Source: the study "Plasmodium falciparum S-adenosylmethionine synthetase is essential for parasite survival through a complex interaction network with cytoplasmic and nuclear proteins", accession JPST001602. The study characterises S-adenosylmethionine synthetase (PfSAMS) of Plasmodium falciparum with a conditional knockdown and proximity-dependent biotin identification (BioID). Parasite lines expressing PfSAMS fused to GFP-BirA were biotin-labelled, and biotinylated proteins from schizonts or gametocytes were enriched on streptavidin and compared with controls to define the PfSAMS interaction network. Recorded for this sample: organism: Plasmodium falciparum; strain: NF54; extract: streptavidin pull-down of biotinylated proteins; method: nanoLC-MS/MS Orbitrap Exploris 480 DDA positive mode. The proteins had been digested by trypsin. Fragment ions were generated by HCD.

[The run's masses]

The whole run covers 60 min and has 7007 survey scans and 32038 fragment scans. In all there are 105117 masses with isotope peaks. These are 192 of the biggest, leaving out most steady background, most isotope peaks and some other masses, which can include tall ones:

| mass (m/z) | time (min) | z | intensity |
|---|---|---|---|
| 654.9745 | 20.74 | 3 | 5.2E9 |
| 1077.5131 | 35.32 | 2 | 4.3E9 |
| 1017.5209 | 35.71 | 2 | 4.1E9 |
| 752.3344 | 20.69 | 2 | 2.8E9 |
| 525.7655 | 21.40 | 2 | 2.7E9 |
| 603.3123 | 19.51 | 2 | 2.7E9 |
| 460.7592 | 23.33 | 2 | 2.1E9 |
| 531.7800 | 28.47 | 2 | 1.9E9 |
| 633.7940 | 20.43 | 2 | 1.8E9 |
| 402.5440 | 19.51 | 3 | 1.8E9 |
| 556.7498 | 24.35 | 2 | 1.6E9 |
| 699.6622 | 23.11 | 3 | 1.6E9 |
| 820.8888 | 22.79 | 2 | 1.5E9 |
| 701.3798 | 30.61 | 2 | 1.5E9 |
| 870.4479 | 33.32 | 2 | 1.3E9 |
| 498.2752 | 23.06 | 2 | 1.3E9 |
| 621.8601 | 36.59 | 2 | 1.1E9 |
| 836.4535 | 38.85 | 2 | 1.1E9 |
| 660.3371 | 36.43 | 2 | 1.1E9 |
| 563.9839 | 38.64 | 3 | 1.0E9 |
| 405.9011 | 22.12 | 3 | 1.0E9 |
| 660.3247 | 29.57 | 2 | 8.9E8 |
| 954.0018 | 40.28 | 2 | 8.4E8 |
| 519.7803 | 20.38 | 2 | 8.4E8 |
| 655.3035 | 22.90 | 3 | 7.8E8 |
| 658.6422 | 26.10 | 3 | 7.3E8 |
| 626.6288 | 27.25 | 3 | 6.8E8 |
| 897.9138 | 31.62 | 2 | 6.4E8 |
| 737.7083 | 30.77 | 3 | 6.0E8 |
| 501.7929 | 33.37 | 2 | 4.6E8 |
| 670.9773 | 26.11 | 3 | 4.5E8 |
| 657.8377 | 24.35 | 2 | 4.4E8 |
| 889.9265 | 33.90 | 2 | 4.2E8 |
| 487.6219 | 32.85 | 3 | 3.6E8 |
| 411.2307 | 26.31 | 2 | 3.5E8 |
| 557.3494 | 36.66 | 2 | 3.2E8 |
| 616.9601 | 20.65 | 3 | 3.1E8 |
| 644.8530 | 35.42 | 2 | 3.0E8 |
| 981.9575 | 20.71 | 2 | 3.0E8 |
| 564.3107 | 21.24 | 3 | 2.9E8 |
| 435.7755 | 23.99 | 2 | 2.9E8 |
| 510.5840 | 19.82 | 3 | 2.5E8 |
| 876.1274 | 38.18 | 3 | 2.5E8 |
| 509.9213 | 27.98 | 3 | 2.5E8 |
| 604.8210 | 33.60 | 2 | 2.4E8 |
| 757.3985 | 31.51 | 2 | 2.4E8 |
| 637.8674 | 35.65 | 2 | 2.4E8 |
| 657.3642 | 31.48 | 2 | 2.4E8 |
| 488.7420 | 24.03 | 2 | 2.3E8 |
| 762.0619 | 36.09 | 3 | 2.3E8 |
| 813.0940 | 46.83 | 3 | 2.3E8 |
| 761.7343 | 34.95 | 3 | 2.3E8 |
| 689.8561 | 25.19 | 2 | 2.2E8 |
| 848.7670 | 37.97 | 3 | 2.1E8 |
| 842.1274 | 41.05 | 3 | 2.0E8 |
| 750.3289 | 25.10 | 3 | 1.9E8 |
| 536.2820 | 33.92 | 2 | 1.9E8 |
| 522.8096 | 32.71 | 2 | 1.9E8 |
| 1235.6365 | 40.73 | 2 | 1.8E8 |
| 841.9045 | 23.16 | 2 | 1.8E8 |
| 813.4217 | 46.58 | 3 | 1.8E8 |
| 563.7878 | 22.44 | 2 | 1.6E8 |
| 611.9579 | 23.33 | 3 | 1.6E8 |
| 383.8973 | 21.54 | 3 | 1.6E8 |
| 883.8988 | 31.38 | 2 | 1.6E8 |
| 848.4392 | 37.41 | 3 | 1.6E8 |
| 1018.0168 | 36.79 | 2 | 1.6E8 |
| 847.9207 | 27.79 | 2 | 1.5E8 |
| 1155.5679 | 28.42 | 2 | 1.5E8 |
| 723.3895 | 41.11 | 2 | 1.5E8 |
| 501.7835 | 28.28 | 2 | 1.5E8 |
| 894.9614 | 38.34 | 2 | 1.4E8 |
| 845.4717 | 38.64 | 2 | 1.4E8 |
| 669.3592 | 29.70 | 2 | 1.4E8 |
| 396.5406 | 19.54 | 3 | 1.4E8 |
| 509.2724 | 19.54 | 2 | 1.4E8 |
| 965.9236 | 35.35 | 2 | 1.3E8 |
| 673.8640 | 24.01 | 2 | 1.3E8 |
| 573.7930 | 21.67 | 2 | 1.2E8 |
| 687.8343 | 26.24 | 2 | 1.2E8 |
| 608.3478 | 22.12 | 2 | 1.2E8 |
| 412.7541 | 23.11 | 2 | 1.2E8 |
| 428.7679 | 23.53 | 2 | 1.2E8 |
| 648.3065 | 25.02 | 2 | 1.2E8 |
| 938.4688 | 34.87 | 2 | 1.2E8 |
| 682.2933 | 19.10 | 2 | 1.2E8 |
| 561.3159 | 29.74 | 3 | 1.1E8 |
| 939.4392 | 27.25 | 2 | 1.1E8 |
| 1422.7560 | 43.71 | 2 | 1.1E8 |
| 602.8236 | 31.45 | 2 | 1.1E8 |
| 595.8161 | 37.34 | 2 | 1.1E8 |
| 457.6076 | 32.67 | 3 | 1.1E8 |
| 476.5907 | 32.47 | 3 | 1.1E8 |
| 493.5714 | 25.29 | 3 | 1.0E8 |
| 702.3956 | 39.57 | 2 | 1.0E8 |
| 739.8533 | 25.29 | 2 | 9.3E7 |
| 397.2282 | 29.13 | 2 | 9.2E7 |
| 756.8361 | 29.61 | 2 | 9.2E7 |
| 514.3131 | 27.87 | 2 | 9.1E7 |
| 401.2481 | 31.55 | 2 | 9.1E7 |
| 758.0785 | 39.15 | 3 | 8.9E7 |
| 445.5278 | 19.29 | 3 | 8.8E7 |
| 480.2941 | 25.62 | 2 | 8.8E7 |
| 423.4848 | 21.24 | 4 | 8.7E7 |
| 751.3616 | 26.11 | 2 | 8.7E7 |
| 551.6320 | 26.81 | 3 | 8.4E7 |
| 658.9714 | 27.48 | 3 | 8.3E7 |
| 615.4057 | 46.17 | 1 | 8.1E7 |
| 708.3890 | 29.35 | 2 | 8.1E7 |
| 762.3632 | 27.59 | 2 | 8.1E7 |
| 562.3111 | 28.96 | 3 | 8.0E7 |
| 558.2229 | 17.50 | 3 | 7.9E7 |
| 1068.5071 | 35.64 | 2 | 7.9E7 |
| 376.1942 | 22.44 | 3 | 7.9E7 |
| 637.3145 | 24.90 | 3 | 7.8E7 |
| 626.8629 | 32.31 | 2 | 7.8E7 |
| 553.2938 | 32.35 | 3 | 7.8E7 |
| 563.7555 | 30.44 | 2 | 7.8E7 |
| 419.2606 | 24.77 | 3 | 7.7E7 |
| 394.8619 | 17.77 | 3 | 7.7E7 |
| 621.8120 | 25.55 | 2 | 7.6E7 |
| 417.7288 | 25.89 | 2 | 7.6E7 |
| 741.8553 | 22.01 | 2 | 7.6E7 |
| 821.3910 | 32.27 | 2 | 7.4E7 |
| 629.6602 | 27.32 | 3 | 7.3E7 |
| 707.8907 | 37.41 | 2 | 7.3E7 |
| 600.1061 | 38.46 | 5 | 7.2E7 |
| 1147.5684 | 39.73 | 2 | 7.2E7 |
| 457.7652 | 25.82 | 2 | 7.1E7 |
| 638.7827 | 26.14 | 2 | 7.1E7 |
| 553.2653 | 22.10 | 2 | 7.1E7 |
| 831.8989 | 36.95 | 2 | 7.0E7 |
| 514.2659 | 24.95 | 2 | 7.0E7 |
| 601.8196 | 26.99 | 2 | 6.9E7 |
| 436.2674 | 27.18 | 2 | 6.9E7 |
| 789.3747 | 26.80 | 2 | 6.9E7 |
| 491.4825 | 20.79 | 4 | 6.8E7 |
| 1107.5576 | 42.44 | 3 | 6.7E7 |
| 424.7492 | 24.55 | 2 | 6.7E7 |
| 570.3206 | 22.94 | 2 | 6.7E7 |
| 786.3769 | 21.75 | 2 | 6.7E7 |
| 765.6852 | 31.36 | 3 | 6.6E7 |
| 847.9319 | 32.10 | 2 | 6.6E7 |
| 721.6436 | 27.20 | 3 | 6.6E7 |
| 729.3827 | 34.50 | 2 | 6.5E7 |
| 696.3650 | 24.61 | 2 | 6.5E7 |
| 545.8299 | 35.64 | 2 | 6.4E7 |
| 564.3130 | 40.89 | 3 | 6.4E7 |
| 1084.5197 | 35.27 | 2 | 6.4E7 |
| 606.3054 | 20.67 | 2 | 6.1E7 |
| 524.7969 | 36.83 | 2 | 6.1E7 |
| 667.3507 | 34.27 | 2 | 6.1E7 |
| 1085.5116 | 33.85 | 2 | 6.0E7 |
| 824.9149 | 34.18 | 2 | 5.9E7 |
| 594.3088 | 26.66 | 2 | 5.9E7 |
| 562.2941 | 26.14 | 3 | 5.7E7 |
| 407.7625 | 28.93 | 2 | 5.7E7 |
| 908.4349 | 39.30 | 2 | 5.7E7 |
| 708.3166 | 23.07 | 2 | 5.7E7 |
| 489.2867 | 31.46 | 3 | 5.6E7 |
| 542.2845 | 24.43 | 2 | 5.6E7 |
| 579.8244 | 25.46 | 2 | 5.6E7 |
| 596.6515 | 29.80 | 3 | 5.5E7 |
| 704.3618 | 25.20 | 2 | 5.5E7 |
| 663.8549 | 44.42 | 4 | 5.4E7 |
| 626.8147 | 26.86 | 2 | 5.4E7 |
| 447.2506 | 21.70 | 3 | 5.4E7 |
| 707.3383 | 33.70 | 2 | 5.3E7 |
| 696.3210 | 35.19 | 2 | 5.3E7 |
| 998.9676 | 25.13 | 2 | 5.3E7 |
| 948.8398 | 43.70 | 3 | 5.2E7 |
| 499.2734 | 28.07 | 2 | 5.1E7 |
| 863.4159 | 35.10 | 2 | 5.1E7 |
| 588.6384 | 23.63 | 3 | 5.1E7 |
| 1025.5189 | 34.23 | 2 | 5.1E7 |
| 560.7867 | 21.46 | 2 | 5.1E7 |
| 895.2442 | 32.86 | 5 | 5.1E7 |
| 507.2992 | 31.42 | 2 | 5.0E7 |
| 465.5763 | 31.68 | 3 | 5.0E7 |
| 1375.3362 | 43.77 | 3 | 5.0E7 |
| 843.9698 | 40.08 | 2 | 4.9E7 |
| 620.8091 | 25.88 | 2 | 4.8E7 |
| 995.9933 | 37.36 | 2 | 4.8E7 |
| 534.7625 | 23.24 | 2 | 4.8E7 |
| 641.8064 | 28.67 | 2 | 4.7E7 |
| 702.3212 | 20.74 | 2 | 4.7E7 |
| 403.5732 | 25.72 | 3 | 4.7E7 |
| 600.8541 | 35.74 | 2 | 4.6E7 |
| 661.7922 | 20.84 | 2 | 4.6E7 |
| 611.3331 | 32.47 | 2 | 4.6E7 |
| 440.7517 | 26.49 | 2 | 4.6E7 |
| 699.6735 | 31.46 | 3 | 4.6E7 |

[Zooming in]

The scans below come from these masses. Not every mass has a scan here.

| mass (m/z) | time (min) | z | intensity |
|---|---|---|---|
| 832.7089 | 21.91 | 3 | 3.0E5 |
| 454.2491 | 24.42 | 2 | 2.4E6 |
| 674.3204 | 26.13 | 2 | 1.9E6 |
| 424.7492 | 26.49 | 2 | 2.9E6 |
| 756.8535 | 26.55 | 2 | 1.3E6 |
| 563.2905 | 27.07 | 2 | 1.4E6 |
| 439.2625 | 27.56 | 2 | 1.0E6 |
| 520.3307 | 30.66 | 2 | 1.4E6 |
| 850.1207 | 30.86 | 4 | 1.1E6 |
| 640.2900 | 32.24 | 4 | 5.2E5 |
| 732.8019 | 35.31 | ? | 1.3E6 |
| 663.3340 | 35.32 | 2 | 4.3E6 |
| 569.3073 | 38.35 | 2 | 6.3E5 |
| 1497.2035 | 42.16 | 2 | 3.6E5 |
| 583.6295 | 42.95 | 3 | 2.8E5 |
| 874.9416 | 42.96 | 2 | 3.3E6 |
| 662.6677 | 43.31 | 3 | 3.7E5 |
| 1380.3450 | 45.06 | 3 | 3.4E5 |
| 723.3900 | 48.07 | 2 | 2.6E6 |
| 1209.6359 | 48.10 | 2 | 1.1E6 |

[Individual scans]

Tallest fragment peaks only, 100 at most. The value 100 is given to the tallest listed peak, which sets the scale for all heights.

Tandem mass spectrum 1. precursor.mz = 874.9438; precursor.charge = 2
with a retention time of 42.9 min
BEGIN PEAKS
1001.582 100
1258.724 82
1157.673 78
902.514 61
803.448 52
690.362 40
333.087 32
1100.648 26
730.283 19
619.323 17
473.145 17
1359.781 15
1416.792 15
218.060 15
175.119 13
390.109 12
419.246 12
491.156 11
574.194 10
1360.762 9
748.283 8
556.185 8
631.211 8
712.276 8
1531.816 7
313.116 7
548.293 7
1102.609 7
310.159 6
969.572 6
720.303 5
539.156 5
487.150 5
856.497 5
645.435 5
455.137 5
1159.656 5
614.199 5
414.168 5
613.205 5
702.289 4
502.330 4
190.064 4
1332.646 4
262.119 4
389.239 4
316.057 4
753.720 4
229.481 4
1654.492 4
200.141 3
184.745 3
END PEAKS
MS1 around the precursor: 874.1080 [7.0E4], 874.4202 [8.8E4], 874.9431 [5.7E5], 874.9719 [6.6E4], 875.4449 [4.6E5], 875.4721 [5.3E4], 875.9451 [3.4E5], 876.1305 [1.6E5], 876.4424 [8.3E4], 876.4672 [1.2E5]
Proposed peptide: C(+57.02)GDGTTGVVVLAAEMLR
Certainty: very strong
What each peak is: y9 = 1001.582, y12 = 1258.724, y11 = 1157.673, y8 = 902.514, y7 = 803.448, y6 = 690.362, b3 = 333.087, y10 = 1100.648, b8-H2O = 730.283, y5 = 619.323, b5-H2O = 473.145, y13 = 1359.781, y14 = 1416.792, b2 = 218.060, y1 = 175.119, b4 = 390.109, y3 = 419.246, b5 = 491.156, b6-H2O = 574.194, b7-H2O = 631.211, y15 = 1531.816, y4 = 548.293, a2 = 190.064

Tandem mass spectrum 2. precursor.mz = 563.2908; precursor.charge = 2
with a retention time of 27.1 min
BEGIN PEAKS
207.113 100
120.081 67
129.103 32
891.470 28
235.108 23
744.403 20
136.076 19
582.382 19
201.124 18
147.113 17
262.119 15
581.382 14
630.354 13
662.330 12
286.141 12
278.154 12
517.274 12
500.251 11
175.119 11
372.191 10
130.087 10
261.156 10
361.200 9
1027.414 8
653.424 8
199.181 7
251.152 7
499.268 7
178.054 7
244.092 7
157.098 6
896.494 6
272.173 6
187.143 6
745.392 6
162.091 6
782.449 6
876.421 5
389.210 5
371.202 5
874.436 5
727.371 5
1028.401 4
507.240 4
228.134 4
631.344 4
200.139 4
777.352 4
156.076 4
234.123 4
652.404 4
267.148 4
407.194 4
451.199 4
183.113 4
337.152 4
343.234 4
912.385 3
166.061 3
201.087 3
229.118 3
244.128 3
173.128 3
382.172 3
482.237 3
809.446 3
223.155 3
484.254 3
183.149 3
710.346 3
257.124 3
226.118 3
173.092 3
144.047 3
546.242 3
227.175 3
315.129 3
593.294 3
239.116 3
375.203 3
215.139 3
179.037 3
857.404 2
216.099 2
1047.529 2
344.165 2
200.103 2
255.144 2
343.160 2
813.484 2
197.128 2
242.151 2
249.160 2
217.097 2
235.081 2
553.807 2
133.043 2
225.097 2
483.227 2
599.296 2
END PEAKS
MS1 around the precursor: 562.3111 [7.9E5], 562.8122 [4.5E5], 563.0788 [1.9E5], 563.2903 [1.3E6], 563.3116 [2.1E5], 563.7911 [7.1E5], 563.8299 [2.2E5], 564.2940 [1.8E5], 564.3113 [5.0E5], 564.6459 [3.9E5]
Proposed peptide: SFFNIQQNK
Certainty: very strong
What each peak is: a2 = 207.113, Imm-F = 120.081, y1-H2O = 129.103, y7 = 891.470, b2 = 235.108, y6 = 744.403, y1 = 147.113, FN internal = 262.119, y5 = 630.354, y4 = 517.274, y4-NH3 = 500.251, y3-NH3 = 372.191, y1-NH3 = 130.087, y2 = 261.156, y3-H2O = 371.202, y7-NH3 = 874.436, y6-NH3 = 727.371, NI internal = 228.134, NI-CO internal = 200.139, FN-CO internal = 234.123, y2-NH3 = 244.128, b3 = 382.172, NIQQ internal = 484.254, QQ internal = 257.124, FNI internal = 375.203, IQ internal = 242.151, b2-H2O = 217.097

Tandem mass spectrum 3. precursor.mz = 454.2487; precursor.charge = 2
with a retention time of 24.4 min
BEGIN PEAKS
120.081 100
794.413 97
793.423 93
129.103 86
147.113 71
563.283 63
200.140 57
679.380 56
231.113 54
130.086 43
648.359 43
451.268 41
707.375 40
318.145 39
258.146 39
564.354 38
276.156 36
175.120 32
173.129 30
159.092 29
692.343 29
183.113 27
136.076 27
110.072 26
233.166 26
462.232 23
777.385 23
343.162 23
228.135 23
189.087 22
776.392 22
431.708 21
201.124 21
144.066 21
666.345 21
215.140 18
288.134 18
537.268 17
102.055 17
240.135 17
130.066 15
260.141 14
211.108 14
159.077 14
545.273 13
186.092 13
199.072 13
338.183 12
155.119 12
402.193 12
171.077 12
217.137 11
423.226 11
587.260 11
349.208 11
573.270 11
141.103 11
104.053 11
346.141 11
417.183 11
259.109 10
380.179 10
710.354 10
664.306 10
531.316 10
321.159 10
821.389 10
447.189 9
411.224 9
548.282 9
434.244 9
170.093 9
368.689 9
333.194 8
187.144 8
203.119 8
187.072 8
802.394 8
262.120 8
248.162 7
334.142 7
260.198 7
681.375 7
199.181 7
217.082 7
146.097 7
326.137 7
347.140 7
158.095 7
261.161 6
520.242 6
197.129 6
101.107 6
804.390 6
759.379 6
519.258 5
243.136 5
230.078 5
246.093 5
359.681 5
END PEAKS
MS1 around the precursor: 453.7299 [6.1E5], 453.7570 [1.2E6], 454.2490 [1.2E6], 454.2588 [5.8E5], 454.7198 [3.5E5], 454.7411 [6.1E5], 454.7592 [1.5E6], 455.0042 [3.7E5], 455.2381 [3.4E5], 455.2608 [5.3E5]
Proposed peptide: LSGINFEK
Certainty: very strong
What each peak is: Imm-F = 120.081, y7 = 794.413, y1-H2O = 129.103, y1 = 147.113, y1-NH3 = 130.086, y6 = 707.375, b3 = 258.146, y2 = 276.156, a2 = 173.129, b2-H2O = 183.113, y7-NH3 = 777.385, y7-H2O = 776.392, b2 = 201.124, y4 = 537.268, Imm-E = 102.055, b3-H2O = 240.135, y3 = 423.226, y4-NH3 = 520.242, Imm-K = 101.107, y4-H2O = 519.258
Probable second peptide in the scan: INDILYR, 2+, precursor 453.76. Ions: y1 = 175.120, b2 = 228.135, y2 = 338.183, b3 = 343.162, y3 = 451.268, y4 = 564.354, y5 = 679.380, y6 = 793.423

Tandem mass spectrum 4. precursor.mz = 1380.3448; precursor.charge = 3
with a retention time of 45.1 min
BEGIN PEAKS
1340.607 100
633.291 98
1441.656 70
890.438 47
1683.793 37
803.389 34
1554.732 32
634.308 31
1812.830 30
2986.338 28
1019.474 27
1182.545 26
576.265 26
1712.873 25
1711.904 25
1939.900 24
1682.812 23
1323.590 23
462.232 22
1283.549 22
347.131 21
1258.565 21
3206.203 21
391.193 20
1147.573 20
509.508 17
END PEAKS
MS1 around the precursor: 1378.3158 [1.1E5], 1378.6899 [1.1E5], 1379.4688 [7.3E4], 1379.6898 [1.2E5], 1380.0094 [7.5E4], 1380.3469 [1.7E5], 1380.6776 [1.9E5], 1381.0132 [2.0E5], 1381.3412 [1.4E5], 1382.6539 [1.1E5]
Proposed peptide: no peptide assigned

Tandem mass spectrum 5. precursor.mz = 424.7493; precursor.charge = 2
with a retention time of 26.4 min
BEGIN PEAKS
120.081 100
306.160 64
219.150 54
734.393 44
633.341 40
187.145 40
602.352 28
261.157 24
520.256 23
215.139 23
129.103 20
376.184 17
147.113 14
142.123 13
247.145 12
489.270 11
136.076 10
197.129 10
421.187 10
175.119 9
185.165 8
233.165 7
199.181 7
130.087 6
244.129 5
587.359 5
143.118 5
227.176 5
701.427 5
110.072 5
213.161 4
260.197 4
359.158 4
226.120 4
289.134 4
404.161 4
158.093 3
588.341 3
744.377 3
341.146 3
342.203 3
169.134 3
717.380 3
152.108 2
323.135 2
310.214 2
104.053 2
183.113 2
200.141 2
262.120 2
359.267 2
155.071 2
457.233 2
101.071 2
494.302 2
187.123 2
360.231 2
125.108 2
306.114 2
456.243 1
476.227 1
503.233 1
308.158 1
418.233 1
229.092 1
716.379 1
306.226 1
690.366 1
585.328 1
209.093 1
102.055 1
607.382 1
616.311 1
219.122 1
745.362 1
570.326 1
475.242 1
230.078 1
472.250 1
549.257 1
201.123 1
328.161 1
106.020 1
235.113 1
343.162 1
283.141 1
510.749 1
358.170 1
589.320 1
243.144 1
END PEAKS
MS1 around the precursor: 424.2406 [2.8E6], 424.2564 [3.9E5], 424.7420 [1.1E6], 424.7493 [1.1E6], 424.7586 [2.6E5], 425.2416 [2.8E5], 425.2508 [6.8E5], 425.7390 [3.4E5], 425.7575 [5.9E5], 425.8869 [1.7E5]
Proposed peptide: FVLIDNK
Certainty: very strong
What each peak is: Imm-F = 120.081, a2 = 219.150, y5 = 602.352, y2 = 261.157, y1-H2O = 129.103, y3 = 376.184, y1 = 147.113, b2 = 247.145, y4 = 489.270, y1-NH3 = 130.087, y2-NH3 = 244.129, y6 = 701.427, y3-NH3 = 359.158, b5 = 588.341, LID internal = 342.203, b3 = 360.231, y5-NH3 = 585.328, b5-H2O = 570.326, IDN internal = 343.162, y3-H2O = 358.170, y2-H2O = 243.144
Probable second peptide in the scan: ITIVDMR, 2+, precursor 424.24. Ions: y1 = 175.119, b2 = 215.139, y2 = 306.160, y3 = 421.187, y4 = 520.256, y5 = 633.341, y6 = 734.393

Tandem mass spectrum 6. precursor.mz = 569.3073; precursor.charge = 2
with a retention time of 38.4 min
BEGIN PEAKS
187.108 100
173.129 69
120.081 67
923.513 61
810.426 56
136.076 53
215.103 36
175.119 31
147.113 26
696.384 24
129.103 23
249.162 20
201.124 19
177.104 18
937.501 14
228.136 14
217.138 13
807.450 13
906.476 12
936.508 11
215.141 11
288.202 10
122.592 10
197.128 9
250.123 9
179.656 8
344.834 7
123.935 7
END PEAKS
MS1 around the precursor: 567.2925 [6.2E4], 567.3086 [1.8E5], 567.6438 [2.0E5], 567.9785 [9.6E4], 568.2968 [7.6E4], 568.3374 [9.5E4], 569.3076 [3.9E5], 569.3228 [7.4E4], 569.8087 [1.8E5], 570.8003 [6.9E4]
Proposed peptide: DVLNNFFLR
Certainty: strong
What each peak is: a2 = 187.108, Imm-F = 120.081, y7 = 923.513, y6 = 810.426, b2 = 215.103, y1 = 175.119, y5 = 696.384, LN internal = 228.136, y7-NH3 = 906.476, y2 = 288.202

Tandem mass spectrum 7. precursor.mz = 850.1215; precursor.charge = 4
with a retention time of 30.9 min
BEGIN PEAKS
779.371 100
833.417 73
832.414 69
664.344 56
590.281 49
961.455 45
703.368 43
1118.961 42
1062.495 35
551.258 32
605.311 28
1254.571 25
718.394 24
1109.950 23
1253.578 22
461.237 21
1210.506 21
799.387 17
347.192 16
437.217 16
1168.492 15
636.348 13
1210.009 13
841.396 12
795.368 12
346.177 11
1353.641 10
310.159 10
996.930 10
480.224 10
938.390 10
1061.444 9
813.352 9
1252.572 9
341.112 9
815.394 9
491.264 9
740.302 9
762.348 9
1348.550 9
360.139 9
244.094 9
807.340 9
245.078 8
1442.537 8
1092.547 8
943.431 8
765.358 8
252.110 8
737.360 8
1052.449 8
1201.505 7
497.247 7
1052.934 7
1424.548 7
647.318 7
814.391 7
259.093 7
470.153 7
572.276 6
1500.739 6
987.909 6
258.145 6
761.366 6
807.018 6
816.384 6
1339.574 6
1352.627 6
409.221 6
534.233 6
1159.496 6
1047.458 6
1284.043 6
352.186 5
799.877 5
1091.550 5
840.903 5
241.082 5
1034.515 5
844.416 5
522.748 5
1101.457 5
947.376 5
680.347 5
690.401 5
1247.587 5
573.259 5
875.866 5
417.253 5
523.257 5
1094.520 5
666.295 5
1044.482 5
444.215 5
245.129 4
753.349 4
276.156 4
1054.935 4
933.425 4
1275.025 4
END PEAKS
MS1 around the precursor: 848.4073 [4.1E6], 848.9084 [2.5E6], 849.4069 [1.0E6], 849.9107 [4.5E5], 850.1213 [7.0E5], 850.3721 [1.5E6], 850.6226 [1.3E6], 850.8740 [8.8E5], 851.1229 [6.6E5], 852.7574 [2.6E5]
Proposed peptide: EDNEEDDNKTDHPK(+226.08)VEDVTEELENAEK
Certainty: moderate
Runners-up: EDNEEDDNK(+226.08)TDHPKVEDVTEELENAEK, very weak
What each peak is (top candidate): y7+i = 833.417, y7 = 832.414, y5 = 590.281, y8 = 961.455, y6 = 703.368, b17^2 = 1118.961, y9 = 1062.495, b17-H2O^2 = 1109.950, y4 = 461.237, b19-NH3^2 = 1210.506, y3 = 347.192, b18^2 = 1168.492, b19-H2O^2 = 1210.009, b15^2 = 996.930, b14-H2O^2 = 938.390, b16^2 = 1061.444, b3-H2O = 341.112, y7-NH3 = 815.394, TEE internal = 360.139, NE internal = 244.094, b2 = 245.078, b12 = 1442.537, y8-H2O = 943.431, b16-H2O^2 = 1052.449, b16-NH3^2 = 1052.934, y7-H2O = 814.391, EE internal = 259.093, b4-H2O = 470.153, y5-H2O = 572.276, b15-H2O^2 = 987.909, y2-H2O = 258.145, b18-H2O^2 = 1159.496, y6^2 = 352.186, EE-H2O internal = 241.082, y9-H2O^2 = 522.748, b14^2 = 947.376, PK(+226.08)VE internal = 680.347, y5-NH3 = 573.259, y9-H2O = 1044.482, y4-NH3 = 444.215, y2 = 276.156, b20-NH3^2 = 1275.025

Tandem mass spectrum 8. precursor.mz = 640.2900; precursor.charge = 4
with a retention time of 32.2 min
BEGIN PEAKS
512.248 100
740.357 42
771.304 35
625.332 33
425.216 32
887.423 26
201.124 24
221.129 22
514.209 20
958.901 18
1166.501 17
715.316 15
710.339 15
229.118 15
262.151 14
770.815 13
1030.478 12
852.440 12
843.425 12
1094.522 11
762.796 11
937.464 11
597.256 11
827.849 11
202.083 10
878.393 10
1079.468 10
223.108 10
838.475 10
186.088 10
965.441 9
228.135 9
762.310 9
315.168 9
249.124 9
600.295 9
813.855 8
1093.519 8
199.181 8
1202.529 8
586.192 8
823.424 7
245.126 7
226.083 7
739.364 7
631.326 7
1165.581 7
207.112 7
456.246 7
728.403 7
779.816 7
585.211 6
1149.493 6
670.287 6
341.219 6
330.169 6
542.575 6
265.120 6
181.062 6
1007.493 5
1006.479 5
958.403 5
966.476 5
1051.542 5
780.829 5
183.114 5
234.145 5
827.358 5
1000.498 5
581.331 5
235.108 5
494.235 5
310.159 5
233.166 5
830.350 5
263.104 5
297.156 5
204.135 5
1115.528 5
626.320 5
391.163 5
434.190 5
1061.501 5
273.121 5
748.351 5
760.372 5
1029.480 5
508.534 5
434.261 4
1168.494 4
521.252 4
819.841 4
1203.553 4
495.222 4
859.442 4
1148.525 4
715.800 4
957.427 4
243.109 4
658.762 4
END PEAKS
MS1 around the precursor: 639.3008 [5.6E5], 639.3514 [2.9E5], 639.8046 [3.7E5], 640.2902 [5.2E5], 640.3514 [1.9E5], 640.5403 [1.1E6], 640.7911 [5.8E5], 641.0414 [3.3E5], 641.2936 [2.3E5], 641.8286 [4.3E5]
Proposed peptide: QNMNDMDKLEHSDIFDISYSR
Certainty: strong
What each peak is: y4 = 512.248, y6 = 740.357, b13-NH3^2 = 771.304, y5 = 625.332, y3 = 425.216, y7 = 887.423, IS internal = 201.124, b16-NH3^2 = 958.901, DI internal = 229.118, y2 = 262.151, b13-H2O^2 = 770.815, b14-NH3^2 = 827.849, b5-NH3 = 586.192, y2-NH3 = 245.126, b2-NH3 = 226.083, b13^2 = 779.816, b5-H2O = 585.211, y19-H2O^2 = 1149.493, b16-H2O^2 = 958.403, IS-H2O internal = 183.114, b14-H2O^2 = 827.358, y8 = 1000.498, FD-CO internal = 235.108, y4-H2O = 494.235, FD internal = 263.104, y9 = 1115.528, y4-NH3 = 495.222, b2 = 243.109
Probable second peptide in the scan: ANSYDFFSISK, 2+, precursor 639.80. Ions: b2 = 186.088, y2 = 234.145, b3 = 273.121, y4 = 434.261, y5 = 581.331, y7 = 843.425, y9 = 1093.519

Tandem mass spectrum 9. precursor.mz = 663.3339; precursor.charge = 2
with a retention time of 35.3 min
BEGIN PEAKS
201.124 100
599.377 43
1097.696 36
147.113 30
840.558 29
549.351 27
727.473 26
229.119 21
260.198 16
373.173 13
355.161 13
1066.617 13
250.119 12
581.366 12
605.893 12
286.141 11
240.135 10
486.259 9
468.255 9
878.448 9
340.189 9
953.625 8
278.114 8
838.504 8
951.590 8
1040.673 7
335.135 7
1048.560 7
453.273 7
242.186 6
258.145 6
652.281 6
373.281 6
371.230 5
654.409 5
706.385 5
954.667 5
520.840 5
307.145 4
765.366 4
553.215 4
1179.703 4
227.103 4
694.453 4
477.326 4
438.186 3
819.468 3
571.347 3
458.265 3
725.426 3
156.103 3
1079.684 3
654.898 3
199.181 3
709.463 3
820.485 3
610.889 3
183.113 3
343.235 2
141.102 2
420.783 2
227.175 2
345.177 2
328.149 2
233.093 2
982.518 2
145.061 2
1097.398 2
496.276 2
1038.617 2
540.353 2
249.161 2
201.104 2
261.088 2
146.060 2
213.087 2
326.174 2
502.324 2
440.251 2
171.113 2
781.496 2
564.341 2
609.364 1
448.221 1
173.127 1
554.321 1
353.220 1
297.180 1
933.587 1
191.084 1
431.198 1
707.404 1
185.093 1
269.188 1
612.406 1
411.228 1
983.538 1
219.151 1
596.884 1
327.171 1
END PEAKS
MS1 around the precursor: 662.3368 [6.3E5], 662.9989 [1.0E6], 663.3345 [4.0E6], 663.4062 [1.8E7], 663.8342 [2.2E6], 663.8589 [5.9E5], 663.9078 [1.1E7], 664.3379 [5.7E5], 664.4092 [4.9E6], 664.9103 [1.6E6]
Proposed peptide: NYGILLVDMC(+57.02)K
Certainty: strong
What each peak is: y1 = 147.113, a2 = 250.119, y7 = 878.448, b2 = 278.114, b3 = 335.135, y9 = 1048.560, y5 = 652.281, y2 = 307.145, y6 = 765.366, y4 = 553.215, y3 = 438.186, y8^2 = 496.276, b2-NH3 = 261.088, b4 = 448.221, b4-NH3 = 431.198
Probable second peptide in the scan: DIGSLLKPEILK, 2+, precursor 663.41. Ions: b2 = 229.119, y2 = 260.198, b3 = 286.141, b4 = 373.173, y3 = 373.281, b5 = 486.259, y4 = 502.324, y5 = 599.377, y6 = 727.473, y7 = 840.558, y9 = 1040.673, b10 = 1066.617, y10 = 1097.696, b11 = 1179.703

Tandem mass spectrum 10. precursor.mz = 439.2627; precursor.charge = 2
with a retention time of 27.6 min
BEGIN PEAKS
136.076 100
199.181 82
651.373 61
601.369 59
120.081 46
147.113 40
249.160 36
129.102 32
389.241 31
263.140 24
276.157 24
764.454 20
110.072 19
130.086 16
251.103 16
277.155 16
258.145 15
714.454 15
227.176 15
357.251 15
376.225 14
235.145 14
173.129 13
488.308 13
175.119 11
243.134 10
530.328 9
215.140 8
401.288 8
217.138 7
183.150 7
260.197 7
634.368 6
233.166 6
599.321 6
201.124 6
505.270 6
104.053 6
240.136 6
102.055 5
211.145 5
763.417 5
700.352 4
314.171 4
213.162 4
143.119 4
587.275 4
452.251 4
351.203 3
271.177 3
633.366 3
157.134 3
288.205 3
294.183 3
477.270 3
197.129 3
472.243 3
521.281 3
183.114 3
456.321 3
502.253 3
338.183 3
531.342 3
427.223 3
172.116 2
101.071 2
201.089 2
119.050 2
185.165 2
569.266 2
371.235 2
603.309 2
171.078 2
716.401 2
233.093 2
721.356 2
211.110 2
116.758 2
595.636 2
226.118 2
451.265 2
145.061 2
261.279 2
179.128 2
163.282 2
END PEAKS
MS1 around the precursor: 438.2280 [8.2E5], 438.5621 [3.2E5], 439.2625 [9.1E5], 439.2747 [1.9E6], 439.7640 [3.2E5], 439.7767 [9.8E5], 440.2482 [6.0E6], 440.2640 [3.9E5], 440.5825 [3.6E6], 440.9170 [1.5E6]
Proposed peptide: YLAEIIR
Certainty: very strong
What each peak is: Imm-Y = 136.076, y5 = 601.369, a2 = 249.160, b2 = 277.155, y6 = 714.454, y1 = 175.119, y4 = 530.328, y3 = 401.288, Imm-E = 102.055, LAE internal = 314.171, y2-NH3 = 271.177, y2 = 288.205

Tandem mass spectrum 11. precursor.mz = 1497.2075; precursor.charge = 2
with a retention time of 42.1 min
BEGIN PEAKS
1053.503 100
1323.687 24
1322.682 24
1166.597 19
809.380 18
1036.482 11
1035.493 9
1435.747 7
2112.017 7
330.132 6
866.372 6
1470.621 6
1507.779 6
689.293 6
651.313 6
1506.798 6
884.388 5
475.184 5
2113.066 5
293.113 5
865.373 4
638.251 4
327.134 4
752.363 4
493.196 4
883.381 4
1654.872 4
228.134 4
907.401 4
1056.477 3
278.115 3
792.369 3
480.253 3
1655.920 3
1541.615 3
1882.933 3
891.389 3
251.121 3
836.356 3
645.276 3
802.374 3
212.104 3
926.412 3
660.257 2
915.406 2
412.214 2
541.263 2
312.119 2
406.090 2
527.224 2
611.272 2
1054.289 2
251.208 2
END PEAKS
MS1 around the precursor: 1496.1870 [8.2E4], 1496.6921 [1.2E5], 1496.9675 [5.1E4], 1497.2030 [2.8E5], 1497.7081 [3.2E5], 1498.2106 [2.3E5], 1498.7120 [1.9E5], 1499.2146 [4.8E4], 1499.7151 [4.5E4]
Proposed peptide: EAEYYNINDNNFAIGVIPFGTGNDFAK
Certainty: strong
What each peak is: y10 = 1053.503, y13+i = 1323.687, y13 = 1322.682, y11 = 1166.597, y8 = 809.380, y10-NH3 = 1036.482, y10-H2O = 1035.493, y14 = 1435.747, b3 = 330.132, b7-NH3 = 866.372, y6 = 651.313, y15 = 1506.798, b4-H2O = 475.184, EY internal = 293.113, b7-H2O = 865.373, b5-H2O = 638.251, YY internal = 327.134, y7 = 752.363, b4 = 493.196, b7 = 883.381, NI internal = 228.134, YN internal = 278.115, y8-NH3 = 792.369, y4 = 480.253, b13-NH3 = 1541.615, b3-H2O = 312.119

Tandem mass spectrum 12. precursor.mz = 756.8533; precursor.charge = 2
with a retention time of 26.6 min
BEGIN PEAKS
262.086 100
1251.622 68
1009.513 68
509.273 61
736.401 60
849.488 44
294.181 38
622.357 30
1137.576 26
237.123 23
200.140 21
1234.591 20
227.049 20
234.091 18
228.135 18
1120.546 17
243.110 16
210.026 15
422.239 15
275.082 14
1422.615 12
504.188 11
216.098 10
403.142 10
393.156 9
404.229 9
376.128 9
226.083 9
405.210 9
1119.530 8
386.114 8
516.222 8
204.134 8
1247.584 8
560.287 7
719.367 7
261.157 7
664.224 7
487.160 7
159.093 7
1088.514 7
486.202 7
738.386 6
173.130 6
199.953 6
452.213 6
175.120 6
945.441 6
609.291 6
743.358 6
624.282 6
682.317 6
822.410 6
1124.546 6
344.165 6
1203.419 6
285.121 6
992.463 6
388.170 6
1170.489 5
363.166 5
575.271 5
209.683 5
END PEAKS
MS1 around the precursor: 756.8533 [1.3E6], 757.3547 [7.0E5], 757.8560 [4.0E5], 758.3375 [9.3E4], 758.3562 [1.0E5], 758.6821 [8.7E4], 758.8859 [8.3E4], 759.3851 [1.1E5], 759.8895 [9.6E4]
Proposed peptide: TC(+57.02)NQC(+57.02)LNLSQFK
Certainty: very strong
What each peak is: b2 = 262.086, y10 = 1251.622, y8 = 1009.513, y4 = 509.273, y6 = 736.401, y7 = 849.488, y2 = 294.181, y5 = 622.357, y9 = 1137.576, LN-CO internal = 200.140, y10-NH3 = 1234.591, a2 = 234.091, LN internal = 228.135, y9-NH3 = 1120.546, NQ internal = 243.110, y3 = 422.239, C(+57.02)N internal = 275.082, b4 = 504.188, SQ internal = 216.098, C(+57.02)NQ internal = 403.142, y3-H2O = 404.229, b3 = 376.128, y3-NH3 = 405.210, NQC(+57.02)L internal = 516.222, y9-H2O^2 = 560.287, y6-NH3 = 719.367, b5 = 664.224, b4-NH3 = 487.160, SQF internal = 363.166

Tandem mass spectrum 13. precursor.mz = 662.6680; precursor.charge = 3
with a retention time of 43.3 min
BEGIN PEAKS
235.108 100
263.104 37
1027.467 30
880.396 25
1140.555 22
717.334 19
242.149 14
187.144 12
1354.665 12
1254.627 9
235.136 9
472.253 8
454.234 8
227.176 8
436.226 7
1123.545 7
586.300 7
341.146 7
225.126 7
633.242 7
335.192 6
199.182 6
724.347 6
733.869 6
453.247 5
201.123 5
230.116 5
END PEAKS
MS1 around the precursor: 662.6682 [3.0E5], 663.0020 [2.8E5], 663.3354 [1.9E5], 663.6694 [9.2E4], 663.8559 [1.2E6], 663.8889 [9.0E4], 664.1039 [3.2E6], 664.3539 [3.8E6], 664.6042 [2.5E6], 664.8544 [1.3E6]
Proposed peptide: DFLQQTILFYMNHSTK
Certainty: very strong
What each peak is: a2 = 235.108, b2 = 263.104, y8 = 1027.467, y7 = 880.396, y9 = 1140.555, y6 = 717.334, LQ internal = 242.149, y11 = 1354.665, y4 = 472.253, y4-H2O = 454.234, IL internal = 227.176, y9-NH3 = 1123.545, y5 = 586.300, y3 = 335.192, IL-CO internal = 199.182

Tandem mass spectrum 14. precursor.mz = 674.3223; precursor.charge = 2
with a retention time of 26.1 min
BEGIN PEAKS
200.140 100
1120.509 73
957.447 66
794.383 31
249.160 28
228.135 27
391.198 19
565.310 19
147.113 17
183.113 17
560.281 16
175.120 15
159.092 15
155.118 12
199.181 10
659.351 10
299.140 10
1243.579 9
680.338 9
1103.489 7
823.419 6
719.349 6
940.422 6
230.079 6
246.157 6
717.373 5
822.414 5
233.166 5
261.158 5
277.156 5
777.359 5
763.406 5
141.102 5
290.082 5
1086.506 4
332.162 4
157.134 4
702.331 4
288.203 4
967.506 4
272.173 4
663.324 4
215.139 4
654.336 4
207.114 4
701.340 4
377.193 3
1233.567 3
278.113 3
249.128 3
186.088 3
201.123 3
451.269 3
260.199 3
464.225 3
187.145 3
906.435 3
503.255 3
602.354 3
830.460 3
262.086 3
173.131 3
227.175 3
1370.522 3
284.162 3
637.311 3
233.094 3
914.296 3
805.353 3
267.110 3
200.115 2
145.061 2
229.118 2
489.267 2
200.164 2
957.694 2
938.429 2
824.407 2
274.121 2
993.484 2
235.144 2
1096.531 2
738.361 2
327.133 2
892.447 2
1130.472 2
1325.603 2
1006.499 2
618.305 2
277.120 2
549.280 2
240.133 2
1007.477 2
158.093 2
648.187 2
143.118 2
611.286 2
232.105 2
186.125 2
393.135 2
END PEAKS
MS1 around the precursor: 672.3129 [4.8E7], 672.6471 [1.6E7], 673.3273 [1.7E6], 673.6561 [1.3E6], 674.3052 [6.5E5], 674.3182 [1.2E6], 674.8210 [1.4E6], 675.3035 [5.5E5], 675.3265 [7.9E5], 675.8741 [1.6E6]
Proposed peptide: NLYYNDNYLR
Certainty: very strong
What each peak is: a2 = 200.140, y8 = 1120.509, y7 = 957.447, y6 = 794.383, LY-CO internal = 249.160, b2 = 228.135, b3 = 391.198, y4 = 565.310, y1 = 175.120, YY-CO internal = 299.140, y5 = 680.338, y8-NH3 = 1103.489, y7-NH3 = 940.422, ND internal = 230.079, LY internal = 277.156, y6-NH3 = 777.359, y5-NH3^2 = 332.162, y2 = 288.203, YN internal = 278.113, y3 = 451.269, YY internal = 327.133, y1-NH3 = 158.093

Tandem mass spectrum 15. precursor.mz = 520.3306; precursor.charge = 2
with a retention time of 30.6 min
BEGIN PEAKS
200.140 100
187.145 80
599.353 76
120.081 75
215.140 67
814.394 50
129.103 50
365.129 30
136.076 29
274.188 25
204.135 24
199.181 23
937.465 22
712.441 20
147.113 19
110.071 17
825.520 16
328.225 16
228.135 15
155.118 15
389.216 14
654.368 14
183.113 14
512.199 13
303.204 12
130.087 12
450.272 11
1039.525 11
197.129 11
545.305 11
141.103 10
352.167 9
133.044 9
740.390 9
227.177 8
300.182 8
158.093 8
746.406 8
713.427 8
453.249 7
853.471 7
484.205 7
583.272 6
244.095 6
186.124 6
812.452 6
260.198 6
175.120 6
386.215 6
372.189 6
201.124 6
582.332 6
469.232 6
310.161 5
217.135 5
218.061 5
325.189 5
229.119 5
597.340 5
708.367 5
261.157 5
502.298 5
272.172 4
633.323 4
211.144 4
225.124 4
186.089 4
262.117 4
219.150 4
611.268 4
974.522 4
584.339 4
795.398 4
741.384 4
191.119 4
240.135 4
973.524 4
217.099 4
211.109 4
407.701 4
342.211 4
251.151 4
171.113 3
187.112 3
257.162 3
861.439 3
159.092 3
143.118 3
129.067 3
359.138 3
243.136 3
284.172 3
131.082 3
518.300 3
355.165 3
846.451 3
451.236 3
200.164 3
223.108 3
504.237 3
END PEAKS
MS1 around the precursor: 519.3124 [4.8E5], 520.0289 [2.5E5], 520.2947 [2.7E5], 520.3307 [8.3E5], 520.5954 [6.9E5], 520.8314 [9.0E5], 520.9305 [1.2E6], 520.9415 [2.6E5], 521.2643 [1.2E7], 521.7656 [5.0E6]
Proposed peptide: TLIIPLNQK
Certainty: very strong
What each peak is: a2 = 187.145, y5 = 599.353, b2 = 215.140, y1-H2O = 129.103, y6 = 712.441, y1 = 147.113, y7 = 825.520, b3 = 328.225, y3 = 389.216, y1-NH3 = 130.087, b2-H2O = 197.129, y5^2 = 300.182, PLNQ internal = 453.249, y3-NH3 = 372.189, y5-NH3 = 582.332, PLN internal = 325.189, y4 = 502.298, y2-H2O = 257.162, y4-NH3^2 = 243.136
Probable second peptide in the scan: FNMKPFSYGVDVR, 3+, precursor 520.60. Ions: y1 = 175.120, b2 = 262.117, y2 = 274.188, y5 = 545.305, y6 = 708.367, y7 = 795.398, y9 = 1039.525

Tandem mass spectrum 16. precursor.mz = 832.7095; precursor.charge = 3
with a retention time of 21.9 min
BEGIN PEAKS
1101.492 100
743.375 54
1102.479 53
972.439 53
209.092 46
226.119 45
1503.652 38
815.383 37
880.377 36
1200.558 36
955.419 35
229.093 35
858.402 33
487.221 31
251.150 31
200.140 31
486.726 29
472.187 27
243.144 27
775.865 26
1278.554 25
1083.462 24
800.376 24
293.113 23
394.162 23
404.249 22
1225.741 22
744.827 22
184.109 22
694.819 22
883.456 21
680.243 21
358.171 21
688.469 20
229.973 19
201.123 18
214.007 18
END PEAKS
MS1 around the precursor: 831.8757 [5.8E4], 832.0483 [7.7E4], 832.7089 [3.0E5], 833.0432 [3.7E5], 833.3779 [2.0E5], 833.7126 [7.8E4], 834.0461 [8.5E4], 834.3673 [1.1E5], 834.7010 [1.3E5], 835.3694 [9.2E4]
Proposed peptide: NKDETYEIDSTVENDSHDGSLK
Certainty: very strong
What each peak is: y10 = 1101.492, y7 = 743.375, y9 = 972.439, b2-NH3 = 226.119, y14 = 1503.652, b7 = 880.377, y11 = 1200.558, y9-NH3 = 955.419, y8 = 858.402, b4 = 487.221, y9^2 = 486.726, b2 = 243.144, b11-H2O = 1278.554, y10-H2O = 1083.462, y15-NH3^2 = 800.376, YE internal = 293.113, ETY internal = 394.162, y4 = 404.249, y13^2 = 694.819, b3 = 358.171, TV internal = 201.123

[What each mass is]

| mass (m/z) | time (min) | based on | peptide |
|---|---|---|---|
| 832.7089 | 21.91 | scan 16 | NKDETYEIDSTVENDSHDGSLK |
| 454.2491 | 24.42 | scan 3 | LSGINFEK |
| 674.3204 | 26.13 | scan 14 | NLYYNDNYLR |
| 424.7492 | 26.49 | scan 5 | FVLIDNK |
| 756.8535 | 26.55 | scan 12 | TC(+57.02)NQC(+57.02)LNLSQFK |
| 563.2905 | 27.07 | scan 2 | SFFNIQQNK |
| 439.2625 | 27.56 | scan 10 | YLAEIIR |
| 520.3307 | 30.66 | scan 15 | TLIIPLNQK |
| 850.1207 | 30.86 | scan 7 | EDNEEDDNKTDHPK(+226.08)VEDVTEELENAEK (site uncertain) |
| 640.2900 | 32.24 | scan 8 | QNMNDMDKLEHSDIFDISYSR |
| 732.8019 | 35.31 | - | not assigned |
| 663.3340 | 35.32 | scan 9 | NYGILLVDMC(+57.02)K |
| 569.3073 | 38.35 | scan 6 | DVLNNFFLR |
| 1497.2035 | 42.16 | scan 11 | EAEYYNINDNNFAIGVIPFGTGNDFAK |
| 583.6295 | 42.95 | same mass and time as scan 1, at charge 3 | C(+57.02)GDGTTGVVVLAAEMLR |
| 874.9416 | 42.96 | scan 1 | C(+57.02)GDGTTGVVVLAAEMLR |
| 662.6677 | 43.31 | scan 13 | DFLQQTILFYMNHSTK |
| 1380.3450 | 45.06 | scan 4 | not assigned |
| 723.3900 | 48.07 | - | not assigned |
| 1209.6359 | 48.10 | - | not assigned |